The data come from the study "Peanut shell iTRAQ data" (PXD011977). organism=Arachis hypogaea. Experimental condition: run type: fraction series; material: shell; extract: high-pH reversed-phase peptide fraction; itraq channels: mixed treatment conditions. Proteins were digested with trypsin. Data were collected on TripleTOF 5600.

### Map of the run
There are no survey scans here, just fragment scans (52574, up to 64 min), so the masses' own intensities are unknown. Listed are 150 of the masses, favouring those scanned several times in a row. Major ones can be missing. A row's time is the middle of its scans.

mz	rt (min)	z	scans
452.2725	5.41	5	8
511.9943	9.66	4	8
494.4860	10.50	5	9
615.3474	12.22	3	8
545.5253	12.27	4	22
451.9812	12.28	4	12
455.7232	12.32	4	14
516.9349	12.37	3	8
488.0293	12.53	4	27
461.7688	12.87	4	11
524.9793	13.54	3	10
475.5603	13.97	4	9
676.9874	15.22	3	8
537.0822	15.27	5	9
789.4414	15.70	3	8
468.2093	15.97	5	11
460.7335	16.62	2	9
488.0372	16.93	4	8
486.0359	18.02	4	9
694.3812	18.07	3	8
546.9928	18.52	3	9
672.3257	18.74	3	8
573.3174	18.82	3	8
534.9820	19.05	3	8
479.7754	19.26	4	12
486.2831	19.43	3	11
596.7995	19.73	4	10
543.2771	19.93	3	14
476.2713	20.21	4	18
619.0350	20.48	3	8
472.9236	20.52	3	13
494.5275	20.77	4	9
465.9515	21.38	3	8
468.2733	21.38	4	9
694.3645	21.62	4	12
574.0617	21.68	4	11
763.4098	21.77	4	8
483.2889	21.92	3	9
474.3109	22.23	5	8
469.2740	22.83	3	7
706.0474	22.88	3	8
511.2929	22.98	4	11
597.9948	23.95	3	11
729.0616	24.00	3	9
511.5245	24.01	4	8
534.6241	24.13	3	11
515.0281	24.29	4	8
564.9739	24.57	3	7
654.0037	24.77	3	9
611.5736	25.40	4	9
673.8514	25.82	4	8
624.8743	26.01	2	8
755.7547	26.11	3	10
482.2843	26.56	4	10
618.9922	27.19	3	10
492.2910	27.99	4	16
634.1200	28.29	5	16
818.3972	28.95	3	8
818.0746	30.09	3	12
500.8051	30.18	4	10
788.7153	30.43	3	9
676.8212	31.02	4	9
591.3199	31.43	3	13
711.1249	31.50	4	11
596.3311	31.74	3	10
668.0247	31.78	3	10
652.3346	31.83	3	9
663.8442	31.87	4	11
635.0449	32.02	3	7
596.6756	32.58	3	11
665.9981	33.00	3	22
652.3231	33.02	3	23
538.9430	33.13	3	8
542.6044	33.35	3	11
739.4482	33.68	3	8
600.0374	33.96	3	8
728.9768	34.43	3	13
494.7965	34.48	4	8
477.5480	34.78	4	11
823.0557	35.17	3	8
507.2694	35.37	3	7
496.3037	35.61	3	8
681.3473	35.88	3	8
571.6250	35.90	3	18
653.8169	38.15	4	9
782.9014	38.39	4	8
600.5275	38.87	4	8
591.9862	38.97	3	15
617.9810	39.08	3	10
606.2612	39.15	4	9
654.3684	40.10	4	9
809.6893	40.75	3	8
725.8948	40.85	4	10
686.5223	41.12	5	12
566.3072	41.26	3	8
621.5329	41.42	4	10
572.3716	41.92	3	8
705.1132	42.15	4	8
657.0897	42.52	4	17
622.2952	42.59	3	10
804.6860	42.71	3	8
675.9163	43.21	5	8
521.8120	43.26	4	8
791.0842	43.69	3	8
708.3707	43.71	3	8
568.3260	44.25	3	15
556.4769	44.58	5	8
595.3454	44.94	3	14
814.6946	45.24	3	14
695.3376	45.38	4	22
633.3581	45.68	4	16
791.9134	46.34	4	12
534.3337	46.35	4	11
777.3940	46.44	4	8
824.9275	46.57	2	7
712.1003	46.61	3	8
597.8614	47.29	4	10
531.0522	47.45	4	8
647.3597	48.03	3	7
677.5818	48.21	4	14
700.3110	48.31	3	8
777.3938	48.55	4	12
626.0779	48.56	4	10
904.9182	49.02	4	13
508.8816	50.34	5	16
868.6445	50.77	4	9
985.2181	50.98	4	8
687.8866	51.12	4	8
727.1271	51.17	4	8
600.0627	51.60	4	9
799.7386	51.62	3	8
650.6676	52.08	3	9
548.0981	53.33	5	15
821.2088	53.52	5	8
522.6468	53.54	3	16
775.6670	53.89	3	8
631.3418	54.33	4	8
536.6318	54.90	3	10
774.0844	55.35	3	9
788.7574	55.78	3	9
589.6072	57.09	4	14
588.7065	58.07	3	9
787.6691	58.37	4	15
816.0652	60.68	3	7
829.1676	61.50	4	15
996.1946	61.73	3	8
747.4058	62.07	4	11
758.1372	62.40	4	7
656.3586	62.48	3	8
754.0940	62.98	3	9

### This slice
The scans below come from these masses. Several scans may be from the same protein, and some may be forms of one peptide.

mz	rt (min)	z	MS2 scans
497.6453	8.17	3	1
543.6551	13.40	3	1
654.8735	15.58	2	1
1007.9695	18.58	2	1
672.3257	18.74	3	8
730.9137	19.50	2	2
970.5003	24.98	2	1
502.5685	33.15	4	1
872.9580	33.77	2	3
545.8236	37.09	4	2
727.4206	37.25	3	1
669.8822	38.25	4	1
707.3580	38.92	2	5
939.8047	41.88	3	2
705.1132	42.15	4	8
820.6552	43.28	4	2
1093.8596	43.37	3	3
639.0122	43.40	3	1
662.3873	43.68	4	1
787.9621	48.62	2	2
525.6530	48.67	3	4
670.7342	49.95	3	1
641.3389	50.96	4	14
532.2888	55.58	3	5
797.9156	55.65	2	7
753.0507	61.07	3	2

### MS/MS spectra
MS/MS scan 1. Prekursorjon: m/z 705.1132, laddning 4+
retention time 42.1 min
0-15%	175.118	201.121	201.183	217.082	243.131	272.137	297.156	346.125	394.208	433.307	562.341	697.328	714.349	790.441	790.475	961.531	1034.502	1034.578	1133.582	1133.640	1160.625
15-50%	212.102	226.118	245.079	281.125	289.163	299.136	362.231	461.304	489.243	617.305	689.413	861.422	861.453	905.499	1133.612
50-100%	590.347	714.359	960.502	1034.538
Fragment assignments: 175.118: y1+ +R, 289.163: y2+ +N, 489.243: y4+ +AE, 617.305: y5+ +Q, 714.349: y6+ +P, 861.422: y7+ +F, 960.502: y8+ +V, 1160.625: y10+ +SI, 362.231: b1+ +(itraq8)-G, 461.304: b2+ +V, 590.347: b3+ +E, 689.413: b4+ +V, 790.475: b5+ +T, 905.499: b6+ +D, 1034.538: b7+ +E, 1133.612: b8+ +V, 272.137: y2-NH3+, 697.328: y6-NH3+, 433.307: a2+, 562.341: a3+, 212.102: internal PN, 217.082: internal TD, 226.118: internal PQ, 245.079: internal DE, 281.125: internal PNS-H2O, 297.156: internal PQA, 299.136: internal PNS, 346.125: internal TDE
Top candidate: (itraq8)-GVEVTDEVIEAPNSIVFPQAENR
P(correct): 99%
Source protein: ornithine carbamoyltransferase (Ahy_B06g086135, A0A444YWV9)

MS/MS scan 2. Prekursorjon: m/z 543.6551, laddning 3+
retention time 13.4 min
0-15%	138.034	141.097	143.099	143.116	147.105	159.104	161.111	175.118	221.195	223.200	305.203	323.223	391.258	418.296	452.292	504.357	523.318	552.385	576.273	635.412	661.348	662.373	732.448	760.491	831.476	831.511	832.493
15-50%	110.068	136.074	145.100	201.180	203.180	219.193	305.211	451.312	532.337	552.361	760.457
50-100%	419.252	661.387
Fragment assignments: 451.312: y1+ +K(itraq8), 552.361: y2+ +T, 419.252: b1+ +(itraq8)-N, 532.337: b2+ +I, 661.387: b3+ +E, 760.457: b4+ +V, 831.476: b5+ +A, 391.258: a1+, 732.448: a4+, 305.211: whole tag
Top candidate: (itraq8)-NIEVAVM(ox)TK(itraq8)
P(correct): 99%
Source protein: Proteasome subunit alpha type (Ahy_A01g003955, A0A445EUM0)

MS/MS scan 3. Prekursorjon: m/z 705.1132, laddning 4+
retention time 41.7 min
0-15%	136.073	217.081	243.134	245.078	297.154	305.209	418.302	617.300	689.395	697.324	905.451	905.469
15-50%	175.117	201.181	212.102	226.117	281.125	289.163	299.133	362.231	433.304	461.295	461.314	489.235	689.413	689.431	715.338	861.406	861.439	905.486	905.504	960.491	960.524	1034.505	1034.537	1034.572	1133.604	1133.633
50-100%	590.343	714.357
The same precursor as scan 1 and at about the same time. Recurring here: scan 1's b8+, y1+, y2+, y4+, y5+, y6+, y7+ and y8+.
Fragment assignments: 175.117: y1+ +R, 289.163: y2+ +N, 489.235: y4+ +AE, 617.300: y5+ +Q, 714.357: y6+ +P, 861.406: y7+ +F, 960.491: y8+ +V, 362.231: b1+ +(itraq8)-G, 461.295: b2+ +V, 590.343: b3+ +E, 689.413: b4+ +V, 905.486: b6+ +TD, 1034.537: b7+ +E, 1133.604: b8+ +V, 697.324: y6-NH3+, 433.304: a2+, 212.102: internal PN, 217.081: internal TD, 226.117: internal PQ, 243.134: internal IE, 245.078: internal DE, 281.125: internal PNS-H2O, 297.154: internal PQA, 299.133: internal PNS
Top candidate: (itraq8)-GVEVTDEVIEAPNSIVFPQAENR
P(correct): 99%
Source protein: ornithine carbamoyltransferase (Ahy_B06g086135, A0A444YWV9)

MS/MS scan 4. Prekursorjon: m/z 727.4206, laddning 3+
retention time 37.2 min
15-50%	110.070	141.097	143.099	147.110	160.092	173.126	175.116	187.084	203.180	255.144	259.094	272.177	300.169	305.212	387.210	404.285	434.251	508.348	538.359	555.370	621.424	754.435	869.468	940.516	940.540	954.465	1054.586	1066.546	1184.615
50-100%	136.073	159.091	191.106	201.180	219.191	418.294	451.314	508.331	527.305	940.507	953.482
Fragment assignments: 451.314: y1+ +K(itraq8), 508.348: y2+ +G, 621.424: y3+ +L, 418.294: b1+ +(itraq8)-L, 869.468: b5+, 940.516: b6+ +A, 527.305: b7++ +I, 110.070: H immonium, 305.212: whole tag
Top candidate: (itraq8)-LHAQN(deam)AIMLYVLGK(itraq8)
P(correct): 85%
Competing matches: (itraq8)-LHAQ(deam)NAIMLYVLGK(itraq8) 15%
Source protein: ornithine carbamoyltransferase (Ahy_B06g086135, A0A444YWV9)

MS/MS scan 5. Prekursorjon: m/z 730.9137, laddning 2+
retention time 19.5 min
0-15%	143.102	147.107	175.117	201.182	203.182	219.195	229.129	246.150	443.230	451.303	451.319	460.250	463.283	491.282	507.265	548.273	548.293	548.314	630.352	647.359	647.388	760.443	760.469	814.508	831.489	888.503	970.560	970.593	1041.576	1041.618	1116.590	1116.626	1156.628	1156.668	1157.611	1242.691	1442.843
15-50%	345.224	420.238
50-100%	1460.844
Fragment assignments: 175.117: y1+ +R, 345.224: y3+ +VA, 460.250: y4+ +N(deam), 630.352: y6+ +GL, 970.560: y10+, 1041.618: y11+ +A, 420.238: b1+ +(itraq8)-D, 491.282: b2+ +A, 548.293: b3+ +G, 647.359: b4+ +V, 760.443: b5+ +I, 831.489: b6+ +A, 888.503: b7+ +G, 1116.626: b9+ +LN(deam), 229.129: y2-NH3+, 443.230: y4-NH3+, 463.283: a2+
Top candidate: (itraq8)-DAGVIAGLN(deam)VAR
P(correct): 99%
Source protein: Luminal-binding protein (Ahy_B03g064609, A0A444ZZY1)

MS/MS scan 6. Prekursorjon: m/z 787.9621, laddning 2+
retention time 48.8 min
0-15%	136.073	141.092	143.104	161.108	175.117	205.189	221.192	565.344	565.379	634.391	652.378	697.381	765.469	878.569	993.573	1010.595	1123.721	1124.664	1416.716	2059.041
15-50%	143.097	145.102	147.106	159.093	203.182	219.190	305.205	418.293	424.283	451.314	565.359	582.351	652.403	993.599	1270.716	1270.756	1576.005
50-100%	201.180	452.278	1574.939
Fragment assignments: 451.314: y1+ +K(itraq8), 582.351: y2+ +M, 697.381: y3+ +D, 1010.595: y6+ +SLL, 452.278: b1+ +(itraq8)-F, 565.359: b2+ +I, 652.403: b3+ +S, 765.469: b4+ +L, 878.569: b5+ +L, 993.599: b6+ +D, 993.573: y6-NH3+, 634.391: b3-H2O+, 424.283: a1+, 1574.939: precursor+
Top candidate: (itraq8)-FISLLDMK(itraq8)
P(correct): 99%
Source protein: Selenoprotein H (Ahy_A06g030326, A0A445CVW9)

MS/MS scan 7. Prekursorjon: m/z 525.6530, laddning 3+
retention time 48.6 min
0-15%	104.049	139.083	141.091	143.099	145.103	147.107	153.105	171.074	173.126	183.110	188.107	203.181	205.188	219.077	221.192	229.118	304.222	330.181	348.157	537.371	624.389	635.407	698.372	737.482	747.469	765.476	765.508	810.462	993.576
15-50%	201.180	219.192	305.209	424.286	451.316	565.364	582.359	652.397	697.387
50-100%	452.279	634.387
Same neutral mass as scan 6, in a different charge state and at about the same time. Shared peaks include that scan's b1+, b2+, b3+, b4+, b6+, y1+, y2+ and y3+.
Fragment assignments: 451.316: y1+ +K(itraq8), 582.359: y2+ +M, 697.387: y3+ +D, 810.462: y4+ +L, 452.279: b1+ +(itraq8)-F, 565.364: b2+ +I, 652.397: b3+ +S, 765.476: b4+ +L, 993.576: b6+ +LD, 634.387: b3-H2O+, 747.469: b4-H2O+, 424.286: a1+, 537.371: a2+, 737.482: a4+, 229.118: internal LD, 305.209: whole tag
Top candidate: (itraq8)-FISLLDMK(itraq8)
P(correct): 99%
Source protein: Selenoprotein H (Ahy_A06g030326, A0A445CVW9)

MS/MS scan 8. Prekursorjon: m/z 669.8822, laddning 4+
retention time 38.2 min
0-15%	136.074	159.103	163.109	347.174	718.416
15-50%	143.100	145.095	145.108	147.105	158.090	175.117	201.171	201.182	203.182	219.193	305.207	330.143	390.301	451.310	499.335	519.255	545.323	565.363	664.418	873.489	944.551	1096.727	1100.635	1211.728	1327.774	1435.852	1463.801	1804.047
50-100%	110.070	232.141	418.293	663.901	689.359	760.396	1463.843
Fragment assignments: 175.117: y1+ +R, 232.141: y2+ +G, 347.174: y3+ +D, 519.255: y5+ +TA, 689.359: y7+ +GL, 760.396: y8+ +A, 873.489: y9+ +I, 418.293: b1+ +(itraq8)-I, 565.363: b2+ +F, 499.335: b3++ +K(itraq8), 1096.727: b4+ +V, 663.901: b6++ +DD, 1463.843: b7+ +H, 545.323: b9+++ +IG, 1804.047: b11+ +VA, 158.090: y1-NH3+, 330.143: y3-NH3+, 390.301: a1+, 1435.852: a7+, 110.070: H immonium
Top candidate: (itraq8)-IFK(itraq8)VDDHIGVAIAGLTADGR
P(correct): 99%
Source protein: ornithine carbamoyltransferase (Ahy_B06g086135, A0A444YWV9)

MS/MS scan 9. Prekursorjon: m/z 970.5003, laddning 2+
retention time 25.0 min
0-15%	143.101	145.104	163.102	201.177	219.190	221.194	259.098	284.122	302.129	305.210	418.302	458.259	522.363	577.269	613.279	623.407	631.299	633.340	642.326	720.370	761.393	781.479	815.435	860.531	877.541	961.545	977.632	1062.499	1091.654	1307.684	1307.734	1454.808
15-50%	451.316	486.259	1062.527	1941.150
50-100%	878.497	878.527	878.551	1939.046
Fragment assignments: 451.316: y1+ +K(itraq8), 522.363: y2+ +A, 623.407: y3+ +T, 781.479: y5+ +GT, 878.527: y6+ +P, 1091.654: y8+ +NV, 1307.734: y10+ +SE, 1454.808: y11+ +F, 302.129: b3+ +DSV, 486.259: b5+ +LA, 633.340: b6+ +F, 720.370: b7+ +S, 1062.499: b10+ +ENV, 860.531: y6-H2O+, 284.122: b3-H2O+
Top candidate: DSVLAFSENVPGTTAK(itraq8)
P(correct): 99%
Source protein: Band 7 domain-containing protein (Ahy_A04g017727, A0A445DBZ0)

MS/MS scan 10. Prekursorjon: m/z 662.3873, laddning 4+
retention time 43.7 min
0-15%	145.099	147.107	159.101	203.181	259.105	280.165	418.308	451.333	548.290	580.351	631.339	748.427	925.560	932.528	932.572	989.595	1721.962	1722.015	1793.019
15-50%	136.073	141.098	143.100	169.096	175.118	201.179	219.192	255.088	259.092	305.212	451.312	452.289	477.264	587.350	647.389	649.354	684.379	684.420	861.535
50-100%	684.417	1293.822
Fragment assignments: 175.118: y1+ +R, 587.350: y5+, 684.417: y6+ +P, 925.560: y9+ +AAV, 477.264: b2+ +(itraq8)-GD, 548.290: b3+ +A, 649.354: b4+ +T, 748.427: b5+ +V, 1293.822: b7+ +LK(itraq8), 1722.015: b11+, 1793.019: b12+ +A, 932.528: b13++ +A, 631.339: b4-H2O+, 169.096: internal PA, 305.212: whole tag
Top candidate: (itraq8)-GDATVLK(itraq8)PSLMAAVPAILDR
P(correct): 99%
Source protein: AMP-dependent synthetase/ligase domain-containing protein (Ahy_A07g035595, A0A445CEB1)

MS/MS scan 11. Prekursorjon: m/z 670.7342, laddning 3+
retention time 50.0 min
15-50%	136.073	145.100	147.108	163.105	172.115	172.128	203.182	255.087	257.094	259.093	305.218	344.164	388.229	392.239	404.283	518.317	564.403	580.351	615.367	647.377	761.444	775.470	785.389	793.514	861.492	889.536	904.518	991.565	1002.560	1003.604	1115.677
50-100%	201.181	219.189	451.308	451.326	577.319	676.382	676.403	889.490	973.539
Fragment assignments: 451.326: y1+ +K(itraq8), 564.403: y2+ +L, 793.514: y5+ +TGA, 392.239: b1+ +(itraq8)-S, 577.319: b3+ +AN, 676.403: b4+ +V, 775.470: b5+ +V, 904.518: b6+ +E, 973.539: b7-H2O+, 305.218: whole tag
Top candidate: (itraq8)-SANVVESLLTGALK(itraq8)
P(correct): 99%
Source protein: C2 domain-containing protein (Ahy_B03g063448, A0A444ZXD0)

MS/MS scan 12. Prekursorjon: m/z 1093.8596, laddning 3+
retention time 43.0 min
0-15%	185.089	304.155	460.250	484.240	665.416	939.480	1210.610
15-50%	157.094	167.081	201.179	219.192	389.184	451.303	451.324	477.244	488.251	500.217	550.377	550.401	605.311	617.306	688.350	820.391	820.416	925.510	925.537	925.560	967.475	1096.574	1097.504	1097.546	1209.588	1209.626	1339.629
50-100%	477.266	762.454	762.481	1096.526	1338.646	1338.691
Fragment assignments: 451.324: y1+ +K(itraq8), 550.377: y2+ +V, 665.416: y3+ +D, 762.454: y4+ +P, 925.537: y5+ +Y, 477.266: b2+ +(itraq8)-GD, 605.311: b3+ +Q, 820.416: b5+ +TN, 967.475: b6+ +F, 1096.526: b7+ +E, 1209.588: b8+ +I, 1338.646: b9+ +E, 688.350: b4-H2O+, 939.480: a6+, 389.184: internal PSFG, 488.251: internal PSFGV
Top candidate: (itraq8)-GDQTNFEIEPSFGVEASELYPDVK(itraq8)
P(correct): 99%
Source protein: NmrA-like domain-containing protein (Ahy_A08g037518, A0A445BR63)

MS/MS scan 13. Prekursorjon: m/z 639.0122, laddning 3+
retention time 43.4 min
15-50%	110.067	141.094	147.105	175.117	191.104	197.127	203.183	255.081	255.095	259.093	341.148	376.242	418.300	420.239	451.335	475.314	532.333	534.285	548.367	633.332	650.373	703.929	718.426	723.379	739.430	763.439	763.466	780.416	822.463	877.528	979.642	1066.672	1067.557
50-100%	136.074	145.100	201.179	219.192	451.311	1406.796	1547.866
Fragment assignments: 175.117: y1+ +R, 723.379: y6+, 822.463: y7+ +V, 420.239: b1+ +(itraq8)-D, 534.285: b2+ +N, 780.416: b4+ +VF, 136.074: Y immonium
Top candidate: (itraq8)-DNVFVNVVASVQYR as its M+1 isotope
P(correct): 65%
Competing matches: (itraq8)-DNVFVN(deam)VVASVQYR 10%; other 25%
Source protein: Band 7 domain-containing protein (Ahy_A04g017727, A0A445DBZ0), if the peptide is right

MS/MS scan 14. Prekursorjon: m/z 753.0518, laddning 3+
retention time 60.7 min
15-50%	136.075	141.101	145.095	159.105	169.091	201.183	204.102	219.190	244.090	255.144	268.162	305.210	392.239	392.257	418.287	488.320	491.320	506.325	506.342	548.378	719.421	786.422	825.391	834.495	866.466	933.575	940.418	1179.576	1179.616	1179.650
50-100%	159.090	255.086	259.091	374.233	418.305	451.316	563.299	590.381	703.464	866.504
Fragment assignments: 563.299: y5+, 825.391: y7+ +FD, 940.418: y8+ +D, 392.239: b1+ +(itraq8)-S, 491.320: b2+ +V, 590.381: b3+ +V, 703.464: b4+ +L, 834.495: b5+ +M, 933.575: b6+ +V, 255.144: y2-NH3+, 305.210: whole tag
Top candidate: (itraq8)-SVVLMVVDAVDFDGSFPR
P(correct): 99%
Source protein: Uncharacterized protein (Ahy_B03g067842, A0A445A812)

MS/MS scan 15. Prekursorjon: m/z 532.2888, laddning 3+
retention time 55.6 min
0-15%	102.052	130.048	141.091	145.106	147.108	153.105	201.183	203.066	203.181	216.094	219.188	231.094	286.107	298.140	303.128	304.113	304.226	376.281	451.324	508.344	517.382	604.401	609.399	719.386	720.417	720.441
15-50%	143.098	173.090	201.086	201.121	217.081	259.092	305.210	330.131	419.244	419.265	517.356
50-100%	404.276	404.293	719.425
Fragment assignments: 404.276: b1+ +(itraq8)-V, 517.356: b2+ +I, 604.401: b3+ +S, 719.425: b4+ +D, 217.081: y2-NH3+, 303.128: y3-H2O+, 304.113: y3-NH3+, 376.281: a1+, 330.131: internal AEE, 305.210: whole tag
Top candidate: (itraq8)-VISDIAEEISNT
P(correct): 90%
Source protein: Selenoprotein H (Ahy_A06g030326, A0A445CVW9)

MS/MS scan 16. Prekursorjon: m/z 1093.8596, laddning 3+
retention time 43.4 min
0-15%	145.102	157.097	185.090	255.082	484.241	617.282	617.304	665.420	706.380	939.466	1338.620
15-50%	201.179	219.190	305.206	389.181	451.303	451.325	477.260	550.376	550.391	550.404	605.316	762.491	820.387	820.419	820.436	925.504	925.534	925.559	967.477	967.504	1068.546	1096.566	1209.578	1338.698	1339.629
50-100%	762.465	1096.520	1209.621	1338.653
The same precursor as scan 12 and at about the same time. Recurring here: scan 12's b5+, b6+, b7+, b9+, y1+, y3+, y4+ and y5+.
Fragment assignments: 451.325: y1+ +K(itraq8), 550.391: y2+ +V, 665.420: y3+ +D, 762.465: y4+ +P, 925.534: y5+ +Y, 477.260: b2+ +(itraq8)-GD, 605.316: b3+ +Q, 706.380: b4+ +T, 820.419: b5+ +N, 967.477: b6+ +F, 1096.520: b7+ +E, 1209.621: b8+ +I, 1338.653: b9+ +E, 157.097: internal GV, 389.181: internal PSFG
Top candidate: (itraq8)-GDQTNFEIEPSFGVEASELYPDVK(itraq8)
P(correct): 99%
Source protein: NmrA-like domain-containing protein (Ahy_A08g037518, A0A445BR63)

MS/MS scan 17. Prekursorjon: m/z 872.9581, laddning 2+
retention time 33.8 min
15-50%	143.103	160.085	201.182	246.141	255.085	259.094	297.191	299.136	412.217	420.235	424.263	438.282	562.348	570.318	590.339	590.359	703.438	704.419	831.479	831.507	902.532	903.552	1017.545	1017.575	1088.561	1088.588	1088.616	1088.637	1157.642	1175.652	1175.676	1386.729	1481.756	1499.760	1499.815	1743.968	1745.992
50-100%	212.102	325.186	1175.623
Fragment assignments: 246.141: y2+ +LN, 570.318: y5+ +PNL, 420.235: b1+ +(itraq8)-D, 590.339: b3+ +GL, 703.438: b4+ +L, 831.479: b5+ +Q, 902.532: b6+ +A, 1017.545: b7+ +N(deam), 1088.588: b8+ +A, 1175.623: b9+ +S, 1386.729: b11+ +PN, 1499.815: b12+ +L, 562.348: a3+, 212.102: internal PN, 299.136: internal SPN, 325.186: internal PNL, 412.217: internal SPNL
Top candidate: (itraq8)-DGLLQAN(deam)ASPNLLN
P(correct): 99%
Source protein: Band 7 domain-containing protein (Ahy_A04g017727, A0A445DBZ0)

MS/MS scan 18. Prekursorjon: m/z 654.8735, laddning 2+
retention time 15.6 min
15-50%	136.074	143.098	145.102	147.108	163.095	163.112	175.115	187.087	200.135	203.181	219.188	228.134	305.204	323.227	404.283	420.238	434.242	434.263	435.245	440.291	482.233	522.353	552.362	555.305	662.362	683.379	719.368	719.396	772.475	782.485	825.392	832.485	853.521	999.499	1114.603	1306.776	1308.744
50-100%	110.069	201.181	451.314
Fragment assignments: 451.314: y1+ +K(itraq8), 552.362: y2+ +T, 782.485: y4+ +VM, 853.521: y5+ +A, 228.134: b2+ +NI, 1308.744: precursor+
Top candidate: NIEVAVMTK(itraq8)
P(correct): 99%
Source protein: Proteasome subunit alpha type (Ahy_A01g003955, A0A445EUM0)

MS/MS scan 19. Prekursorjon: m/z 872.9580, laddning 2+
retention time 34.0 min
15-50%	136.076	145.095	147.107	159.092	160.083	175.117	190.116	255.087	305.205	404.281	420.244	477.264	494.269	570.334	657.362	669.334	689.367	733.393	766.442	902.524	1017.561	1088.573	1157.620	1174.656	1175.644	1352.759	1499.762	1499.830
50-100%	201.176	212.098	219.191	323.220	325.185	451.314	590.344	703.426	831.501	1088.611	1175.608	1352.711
The same precursor as scan 17 and at about the same time. Shared peaks include that scan's b1+, b3+, b4+, b6+, b7+, b8+, b9+ and b12+.
Fragment assignments: 570.334: y5+, 657.362: y6+ +S, 420.244: b1+ +(itraq8)-D, 477.264: b2+ +G, 590.344: b3+ +L, 703.426: b4+ +L, 831.501: b5+ +Q, 902.524: b6+ +A, 1017.561: b7+ +N(deam), 1088.573: b8+ +A, 1175.608: b9+ +S, 1499.830: b12+ +PNL, 1157.620: b9-H2O+
Top candidate: (itraq8)-DGLLQAN(deam)ASPNLLN
P(correct): 99%
Source protein: Band 7 domain-containing protein (Ahy_A04g017727, A0A445DBZ0)

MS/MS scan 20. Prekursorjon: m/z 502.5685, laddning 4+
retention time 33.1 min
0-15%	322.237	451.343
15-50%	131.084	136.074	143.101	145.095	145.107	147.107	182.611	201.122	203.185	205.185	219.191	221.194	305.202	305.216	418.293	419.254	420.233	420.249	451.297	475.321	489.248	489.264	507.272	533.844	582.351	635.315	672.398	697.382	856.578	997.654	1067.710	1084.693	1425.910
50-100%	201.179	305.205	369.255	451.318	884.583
Against scan 7, the neutral mass is about 432.31 Da heavier. Recurring here: that scan's y1+, y2+ and y3+. Shifted by that mass: that scan's b1+ to 884.583 (b2+ here), b2+ to 997.654 (b3+ here), b3+ to 1084.693 (b4+ here), b6+ to 1425.910 (b7+ here).
Fragment assignments: 451.318: y1+ +K(itraq8), 582.351: y2+ +M, 697.382: y3+ +D, 369.255: b1++ +(itraq8)-K(itraq8), 884.583: b2+ +F, 997.654: b3+ +I, 1084.693: b4+ +S, 1425.910: b7+ +LLD, 533.844: b4-H2O++, 856.578: a2+
Top candidate: (itraq8)-K(itraq8)FISLLDMK(itraq8)
P(correct): 99%
Source protein: Selenoprotein H (Ahy_A06g030326, A0A445CVW9)

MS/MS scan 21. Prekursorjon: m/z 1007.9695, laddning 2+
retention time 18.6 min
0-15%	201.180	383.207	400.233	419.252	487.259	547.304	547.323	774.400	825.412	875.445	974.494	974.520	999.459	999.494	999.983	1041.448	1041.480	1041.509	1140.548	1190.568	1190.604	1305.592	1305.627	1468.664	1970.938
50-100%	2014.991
Fragment assignments: 400.233: y4+, 487.259: y5+ +S, 774.400: y7+ +TW, 875.445: y8+ +T, 974.494: y9+ +V, 1190.568: y11+ +TD, 1305.592: y12+ +D, 1468.664: y13+ +Y, 419.252: b1+ +(itraq8)-N, 547.323: b2+ +Q, 825.412: b4+ +YD, 1041.480: b6+ +TD, 1140.548: b7+ +V, 383.207: y4-NH3+, 999.494: precursor-NH3++, 2014.991: precursor+
Top candidate: (itraq8)-NQYDTDVTTWSPAGR
P(correct): 99%
Source protein: ornithine carbamoyltransferase (Ahy_B06g086135, A0A444YWV9)

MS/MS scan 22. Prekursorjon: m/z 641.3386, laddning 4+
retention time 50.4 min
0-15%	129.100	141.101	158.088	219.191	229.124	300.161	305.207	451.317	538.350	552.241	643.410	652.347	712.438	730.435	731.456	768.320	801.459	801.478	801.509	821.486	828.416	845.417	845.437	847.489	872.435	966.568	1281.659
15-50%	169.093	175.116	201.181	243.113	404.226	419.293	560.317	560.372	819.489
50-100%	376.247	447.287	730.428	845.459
Fragment assignments: none
Top candidate: unassigned

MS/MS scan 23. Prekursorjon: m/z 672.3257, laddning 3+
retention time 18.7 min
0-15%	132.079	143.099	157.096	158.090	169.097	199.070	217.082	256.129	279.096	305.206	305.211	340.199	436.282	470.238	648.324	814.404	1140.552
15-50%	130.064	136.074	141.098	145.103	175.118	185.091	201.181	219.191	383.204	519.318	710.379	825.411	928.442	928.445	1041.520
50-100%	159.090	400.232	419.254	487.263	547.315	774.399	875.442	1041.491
The same neutral mass as scan 21, in a different charge state and at about the same time. Recurring here: scan 21's b2+, b4+, b6+, b7+, y4+, y5+, y7+ and y8+.
Fragment assignments: 175.118: y1+ +R, 400.232: y4+ +PAG, 487.263: y5+ +S, 774.399: y7+ +TW, 875.442: y8+ +T, 419.254: b1+ +(itraq8)-N, 547.315: b2+ +Q, 710.379: b3+ +Y, 825.411: b4+ +D, 1041.491: b6+ +TD, 1140.552: b7+ +V, 158.090: y1-NH3+, 383.204: y4-NH3+, 470.238: y5-NH3+, 519.318: a2+, 157.096: internal SP-CO, 169.097: internal PA, 185.091: internal SP, 199.070: internal DT-H2O, 217.082: internal DT, 256.129: internal SPA, 136.074: Y immonium, 159.090: W immonium, 305.211: whole tag
Top candidate: (itraq8)-NQYDTDVTTWSPAGR
P(correct): 99%
Source protein: ornithine carbamoyltransferase (Ahy_B06g086135, A0A444YWV9)

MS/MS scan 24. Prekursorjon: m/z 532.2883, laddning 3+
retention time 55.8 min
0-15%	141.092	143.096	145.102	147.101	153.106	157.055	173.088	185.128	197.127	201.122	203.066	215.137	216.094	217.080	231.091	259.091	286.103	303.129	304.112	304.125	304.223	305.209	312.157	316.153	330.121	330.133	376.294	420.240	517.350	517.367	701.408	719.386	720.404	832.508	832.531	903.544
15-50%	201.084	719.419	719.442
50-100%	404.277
Same precursor as scan 15 and at about the same time. Shared peaks include that scan's b1+, b2+ and b4+.
Fragment assignments: 404.277: b1+ +(itraq8)-V, 517.367: b2+ +I, 719.419: b4+ +SD, 832.508: b5+ +I, 903.544: b6+ +A, 216.094: y2-H2O+, 217.080: y2-NH3+, 303.129: y3-H2O+, 304.112: y3-NH3+, 701.408: b4-H2O+, 185.128: internal IA, 201.122: internal IS, 203.066: internal SD, 259.091: internal EE
Top candidate: (itraq8)-VISDIAEEISNT
P(correct): 90%
Source protein: Selenoprotein H (Ahy_A06g030326, A0A445CVW9)

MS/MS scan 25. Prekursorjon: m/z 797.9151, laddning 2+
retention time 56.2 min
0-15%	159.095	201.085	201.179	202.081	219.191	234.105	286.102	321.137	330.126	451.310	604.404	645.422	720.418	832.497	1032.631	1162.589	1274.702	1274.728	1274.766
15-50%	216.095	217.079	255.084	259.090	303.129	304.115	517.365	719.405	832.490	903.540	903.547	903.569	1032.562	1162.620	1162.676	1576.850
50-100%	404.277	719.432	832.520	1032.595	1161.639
The same neutral mass as scan 24, at another charge and at about the same time. Recurring here: scan 24's b1+, b2+, b4+, b5+ and b6+.
Fragment assignments: 234.105: y2+ +NT, 321.137: y3+ +S, 404.277: b1+ +(itraq8)-V, 517.365: b2+ +I, 604.404: b3+ +S, 719.432: b4+ +D, 832.497: b5+ +I, 903.547: b6+ +A, 1032.595: b7+ +E, 1161.639: b8+ +E, 1274.702: b9+ +I, 216.095: y2-H2O+, 217.079: y2-NH3+, 303.129: y3-H2O+, 304.115: y3-NH3+, 201.085: internal AE, 202.081: internal SN, 259.090: internal EE
Top candidate: (itraq8)-VISDIAEEISNT
P(correct): 99%
Source protein: Selenoprotein H (Ahy_A06g030326, A0A445CVW9)

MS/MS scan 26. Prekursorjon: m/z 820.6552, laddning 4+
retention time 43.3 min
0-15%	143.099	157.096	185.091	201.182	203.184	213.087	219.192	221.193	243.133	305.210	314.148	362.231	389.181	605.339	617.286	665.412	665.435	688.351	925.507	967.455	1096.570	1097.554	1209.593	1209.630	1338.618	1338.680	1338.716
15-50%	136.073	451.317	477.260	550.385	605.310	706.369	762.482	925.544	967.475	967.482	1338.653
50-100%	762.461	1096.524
Same neutral mass as scan 12, at another charge and at about the same time. The peaks in common include scan 12's b7+, b8+, b9+, y1+, y2+, y3+, y4+ and y5+.
Fragment assignments: 451.317: y1+ +K(itraq8), 550.385: y2+ +V, 665.412: y3+ +D, 762.461: y4+ +P, 925.544: y5+ +Y, 362.231: b1+ +(itraq8)-G, 477.260: b2+ +D, 605.310: b3+ +Q, 706.369: b4+ +T, 967.482: b6+ +NF, 1096.524: b7+ +E, 1209.593: b8+ +I, 1338.653: b9+ +E, 688.351: b4-H2O+, 157.096: internal GV, 185.091: internal PS, 213.087: internal PD, 243.133: internal EI, 389.181: internal PSFG, 305.210: whole tag
Top candidate: (itraq8)-GDQTNFEIEPSFGVEASELYPDVK(itraq8)
P(correct): 99%
Source protein: NmrA-like domain-containing protein (Ahy_A08g037518, A0A445BR63)

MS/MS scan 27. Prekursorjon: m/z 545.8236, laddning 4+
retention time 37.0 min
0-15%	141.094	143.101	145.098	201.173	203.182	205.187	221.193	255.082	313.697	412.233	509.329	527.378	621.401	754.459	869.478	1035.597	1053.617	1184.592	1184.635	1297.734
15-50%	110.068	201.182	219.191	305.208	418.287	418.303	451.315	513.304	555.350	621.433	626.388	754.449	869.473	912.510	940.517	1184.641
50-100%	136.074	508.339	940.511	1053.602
The same neutral mass as scan 4, at another charge and at about the same time. The peaks in common include that scan's b1+, b5+, b6+, y1+, y2+ and y3+.
Fragment assignments: 451.315: y1+ +K(itraq8), 508.339: y2+ +G, 621.433: y3+ +L, 418.303: b1+ +(itraq8)-L, 555.350: b2+ +H, 626.388: b3+ +A, 313.697: b3++, 754.449: b4+ +Q, 869.478: b5+ +N(deam), 940.517: b6+ +A, 1053.602: b7+ +I, 1184.641: b8+ +M, 1297.734: b9+ +L, 1035.597: b7-H2O+, 110.068: H immonium, 136.074: Y immonium
Top candidate: (itraq8)-LHAQN(deam)AIMLYVLGK(itraq8)
P(correct): 95%
Source protein: ornithine carbamoyltransferase (Ahy_B06g086135, A0A444YWV9)

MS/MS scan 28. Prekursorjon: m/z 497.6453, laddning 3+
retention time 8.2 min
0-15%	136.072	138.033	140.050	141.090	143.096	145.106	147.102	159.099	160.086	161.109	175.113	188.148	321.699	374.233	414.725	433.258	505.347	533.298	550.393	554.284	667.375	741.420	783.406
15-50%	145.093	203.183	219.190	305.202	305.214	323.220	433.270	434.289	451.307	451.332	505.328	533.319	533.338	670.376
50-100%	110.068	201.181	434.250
Fragment assignments: 451.307: y1+ +K(itraq8), 550.393: y2+ +V, 434.250: b1+ +(itraq8)-E, 533.319: b2+ +V, 670.376: b3+ +H, 741.420: b4+ +A, 414.725: b5++ +S, 434.289: y1-NH3+, 505.328: a2+, 110.068: H immonium
Top candidate: (itraq8)-EVHASLVK(itraq8)
P(correct): 99%
Source protein: AMP-dependent synthetase/ligase domain-containing protein (Ahy_A07g035595, A0A445CEB1)

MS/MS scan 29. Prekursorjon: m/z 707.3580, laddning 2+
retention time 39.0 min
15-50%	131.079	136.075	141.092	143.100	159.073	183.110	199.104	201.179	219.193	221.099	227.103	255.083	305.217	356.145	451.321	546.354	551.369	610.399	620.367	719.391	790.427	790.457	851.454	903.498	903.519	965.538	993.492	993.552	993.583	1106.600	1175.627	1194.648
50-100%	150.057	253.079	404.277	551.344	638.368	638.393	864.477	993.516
Fragment assignments: 150.057: y1+ +M, 221.099: y2+ +A, 404.277: b1+ +(itraq8)-V, 551.344: b2+ +F, 638.393: b3+ +S, 864.477: b5+ +PE, 993.516: b6+ +E, 1106.600: b7+ +I, 620.367: b3-H2O+, 1175.627: b8-H2O+, 227.103: internal PE, 356.145: internal PEE
Top candidate: (itraq8)-VFSPEEISAM
P(correct): 99%
Source protein: Luminal-binding protein (Ahy_B03g064609, A0A444ZZY1)

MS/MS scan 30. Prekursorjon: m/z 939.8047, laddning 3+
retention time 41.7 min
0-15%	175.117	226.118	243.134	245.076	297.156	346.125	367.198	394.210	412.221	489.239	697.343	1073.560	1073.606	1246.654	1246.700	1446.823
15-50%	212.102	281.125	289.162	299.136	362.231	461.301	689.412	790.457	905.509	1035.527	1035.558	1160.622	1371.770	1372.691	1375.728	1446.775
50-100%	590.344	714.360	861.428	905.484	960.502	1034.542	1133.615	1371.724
The same neutral mass as scan 1, at another charge and at about the same time. Recurring here: that scan's b8+, y1+, y2+, y4+, y6+, y7+, y8+ and y10+.
Fragment assignments: 175.117: y1+ +R, 289.162: y2+ +N, 489.239: y4+ +AE, 714.360: y6+ +PQ, 861.428: y7+ +F, 960.502: y8+ +V, 1073.560: y9+ +I, 1160.622: y10+ +S, 1371.724: y12+ +PN, 362.231: b1+ +(itraq8)-G, 461.301: b2+ +V, 590.344: b3+ +E, 689.412: b4+ +V, 790.457: b5+ +T, 905.484: b6+ +D, 1034.542: b7+ +E, 1133.615: b8+ +V, 1246.700: b9+ +I, 1375.728: b10+ +E, 1446.775: b11+ +A, 212.102: internal PN, 226.118: internal PQ, 243.134: internal IE, 245.076: internal DE, 281.125: internal PNS-H2O, 297.156: internal PQA, 299.136: internal PNS, 346.125: internal TDE, 412.221: internal PNSI
Top candidate: (itraq8)-GVEVTDEVIEAPNSIVFPQAENR
P(correct): 99%
Source protein: ornithine carbamoyltransferase (Ahy_B06g086135, A0A444YWV9)

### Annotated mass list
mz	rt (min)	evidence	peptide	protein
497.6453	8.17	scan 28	(itraq8)-EVHASLVK(itraq8)	AMP-dependent synthetase/ligase domain-containing protein (A0A445CEB1)
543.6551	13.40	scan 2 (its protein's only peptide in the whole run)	(itraq8)-NIEVAVM(ox)TK(itraq8)	Proteasome subunit alpha type (A0A445EUM0) (rests on one peptide)
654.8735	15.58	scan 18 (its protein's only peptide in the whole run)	NIEVAVMTK(itraq8)	Proteasome subunit alpha type (A0A445EUM0) (rests on one peptide)
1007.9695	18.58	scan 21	(itraq8)-NQYDTDVTTWSPAGR	ornithine carbamoyltransferase (A0A444YWV9)
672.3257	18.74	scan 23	(itraq8)-NQYDTDVTTWSPAGR	ornithine carbamoyltransferase (A0A444YWV9)
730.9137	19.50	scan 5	(itraq8)-DAGVIAGLN(deam)VAR	Luminal-binding protein (A0A444ZZY1)
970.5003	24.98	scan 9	DSVLAFSENVPGTTAK(itraq8)	Band 7 domain-containing protein (A0A445DBZ0)
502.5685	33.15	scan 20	(itraq8)-K(itraq8)FISLLDMK(itraq8)	Selenoprotein H (A0A445CVW9)
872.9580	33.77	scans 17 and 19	(itraq8)-DGLLQAN(deam)ASPNLLN	Band 7 domain-containing protein (A0A445DBZ0)
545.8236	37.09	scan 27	(itraq8)-LHAQN(deam)AIMLYVLGK(itraq8)	ornithine carbamoyltransferase (A0A444YWV9)
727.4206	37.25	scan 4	(itraq8)-LHAQN(deam)AIMLYVLGK(itraq8) (site uncertain)	ornithine carbamoyltransferase (A0A444YWV9)
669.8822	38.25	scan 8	(itraq8)-IFK(itraq8)VDDHIGVAIAGLTADGR	ornithine carbamoyltransferase (A0A444YWV9)
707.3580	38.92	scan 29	(itraq8)-VFSPEEISAM	Luminal-binding protein (A0A444ZZY1)
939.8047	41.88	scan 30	(itraq8)-GVEVTDEVIEAPNSIVFPQAENR	ornithine carbamoyltransferase (A0A444YWV9)
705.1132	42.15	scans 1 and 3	(itraq8)-GVEVTDEVIEAPNSIVFPQAENR	ornithine carbamoyltransferase (A0A444YWV9)
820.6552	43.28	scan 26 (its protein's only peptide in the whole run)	(itraq8)-GDQTNFEIEPSFGVEASELYPDVK(itraq8)	NmrA-like domain-containing protein (A0A445BR63) (rests on one peptide)
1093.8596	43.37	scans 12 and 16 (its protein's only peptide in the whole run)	(itraq8)-GDQTNFEIEPSFGVEASELYPDVK(itraq8)	NmrA-like domain-containing protein (A0A445BR63) (rests on one peptide)
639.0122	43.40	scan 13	(itraq8)-DNVFVNVVASVQYR as its M+1 isotope (uncertain)	Band 7 domain-containing protein (A0A445DBZ0), if the peptide is right
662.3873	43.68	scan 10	(itraq8)-GDATVLK(itraq8)PSLMAAVPAILDR	AMP-dependent synthetase/ligase domain-containing protein (A0A445CEB1)
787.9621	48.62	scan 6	(itraq8)-FISLLDMK(itraq8)	Selenoprotein H (A0A445CVW9)
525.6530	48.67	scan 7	(itraq8)-FISLLDMK(itraq8)	Selenoprotein H (A0A445CVW9)
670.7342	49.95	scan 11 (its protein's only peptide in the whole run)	(itraq8)-SANVVESLLTGALK(itraq8)	C2 domain-containing protein (A0A444ZXD0) (rests on one peptide)
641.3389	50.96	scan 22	no label	-
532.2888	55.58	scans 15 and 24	(itraq8)-VISDIAEEISNT	Selenoprotein H (A0A445CVW9)
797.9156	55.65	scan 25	(itraq8)-VISDIAEEISNT	Selenoprotein H (A0A445CVW9)
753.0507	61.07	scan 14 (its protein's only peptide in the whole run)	(itraq8)-SVVLMVVDAVDFDGSFPR	Uncharacterized protein (A0A445A812) (rests on one peptide)

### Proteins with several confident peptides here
- Scans 1, 3, 4, 8, 21, 23, 27 and 30: 4 peptides of ornithine carbamoyltransferase (Ahy_B06g086135, A0A444YWV9). These scans cover residues 402-453 and 498-517 of its 714 residues.
- Scans 5 and 29: 2 peptides of Luminal-binding protein (Ahy_B03g064609, A0A444ZZY1). These scans cover residues 145-154 and 192-203 of its 668 residues.
- Scans 6, 7, 15, 20, 24 and 25: 3 peptides of Selenoprotein H (Ahy_A06g030326, A0A445CVW9). These scans cover residues 135-143 and 157-168 of its 168 residues.
- Scans 9, 17 and 19: 2 peptides of Band 7 domain-containing protein (Ahy_A04g017727, A0A445DBZ0). These scans cover residues 571-586 and 631-644 of its 644 residues. Scan 13 may belong here too.
- Scans 10 and 28: 2 peptides of AMP-dependent synthetase/ligase domain-containing protein (Ahy_A07g035595, A0A445CEB1). These scans cover residues 345-364 and 639-646 of its 700 residues.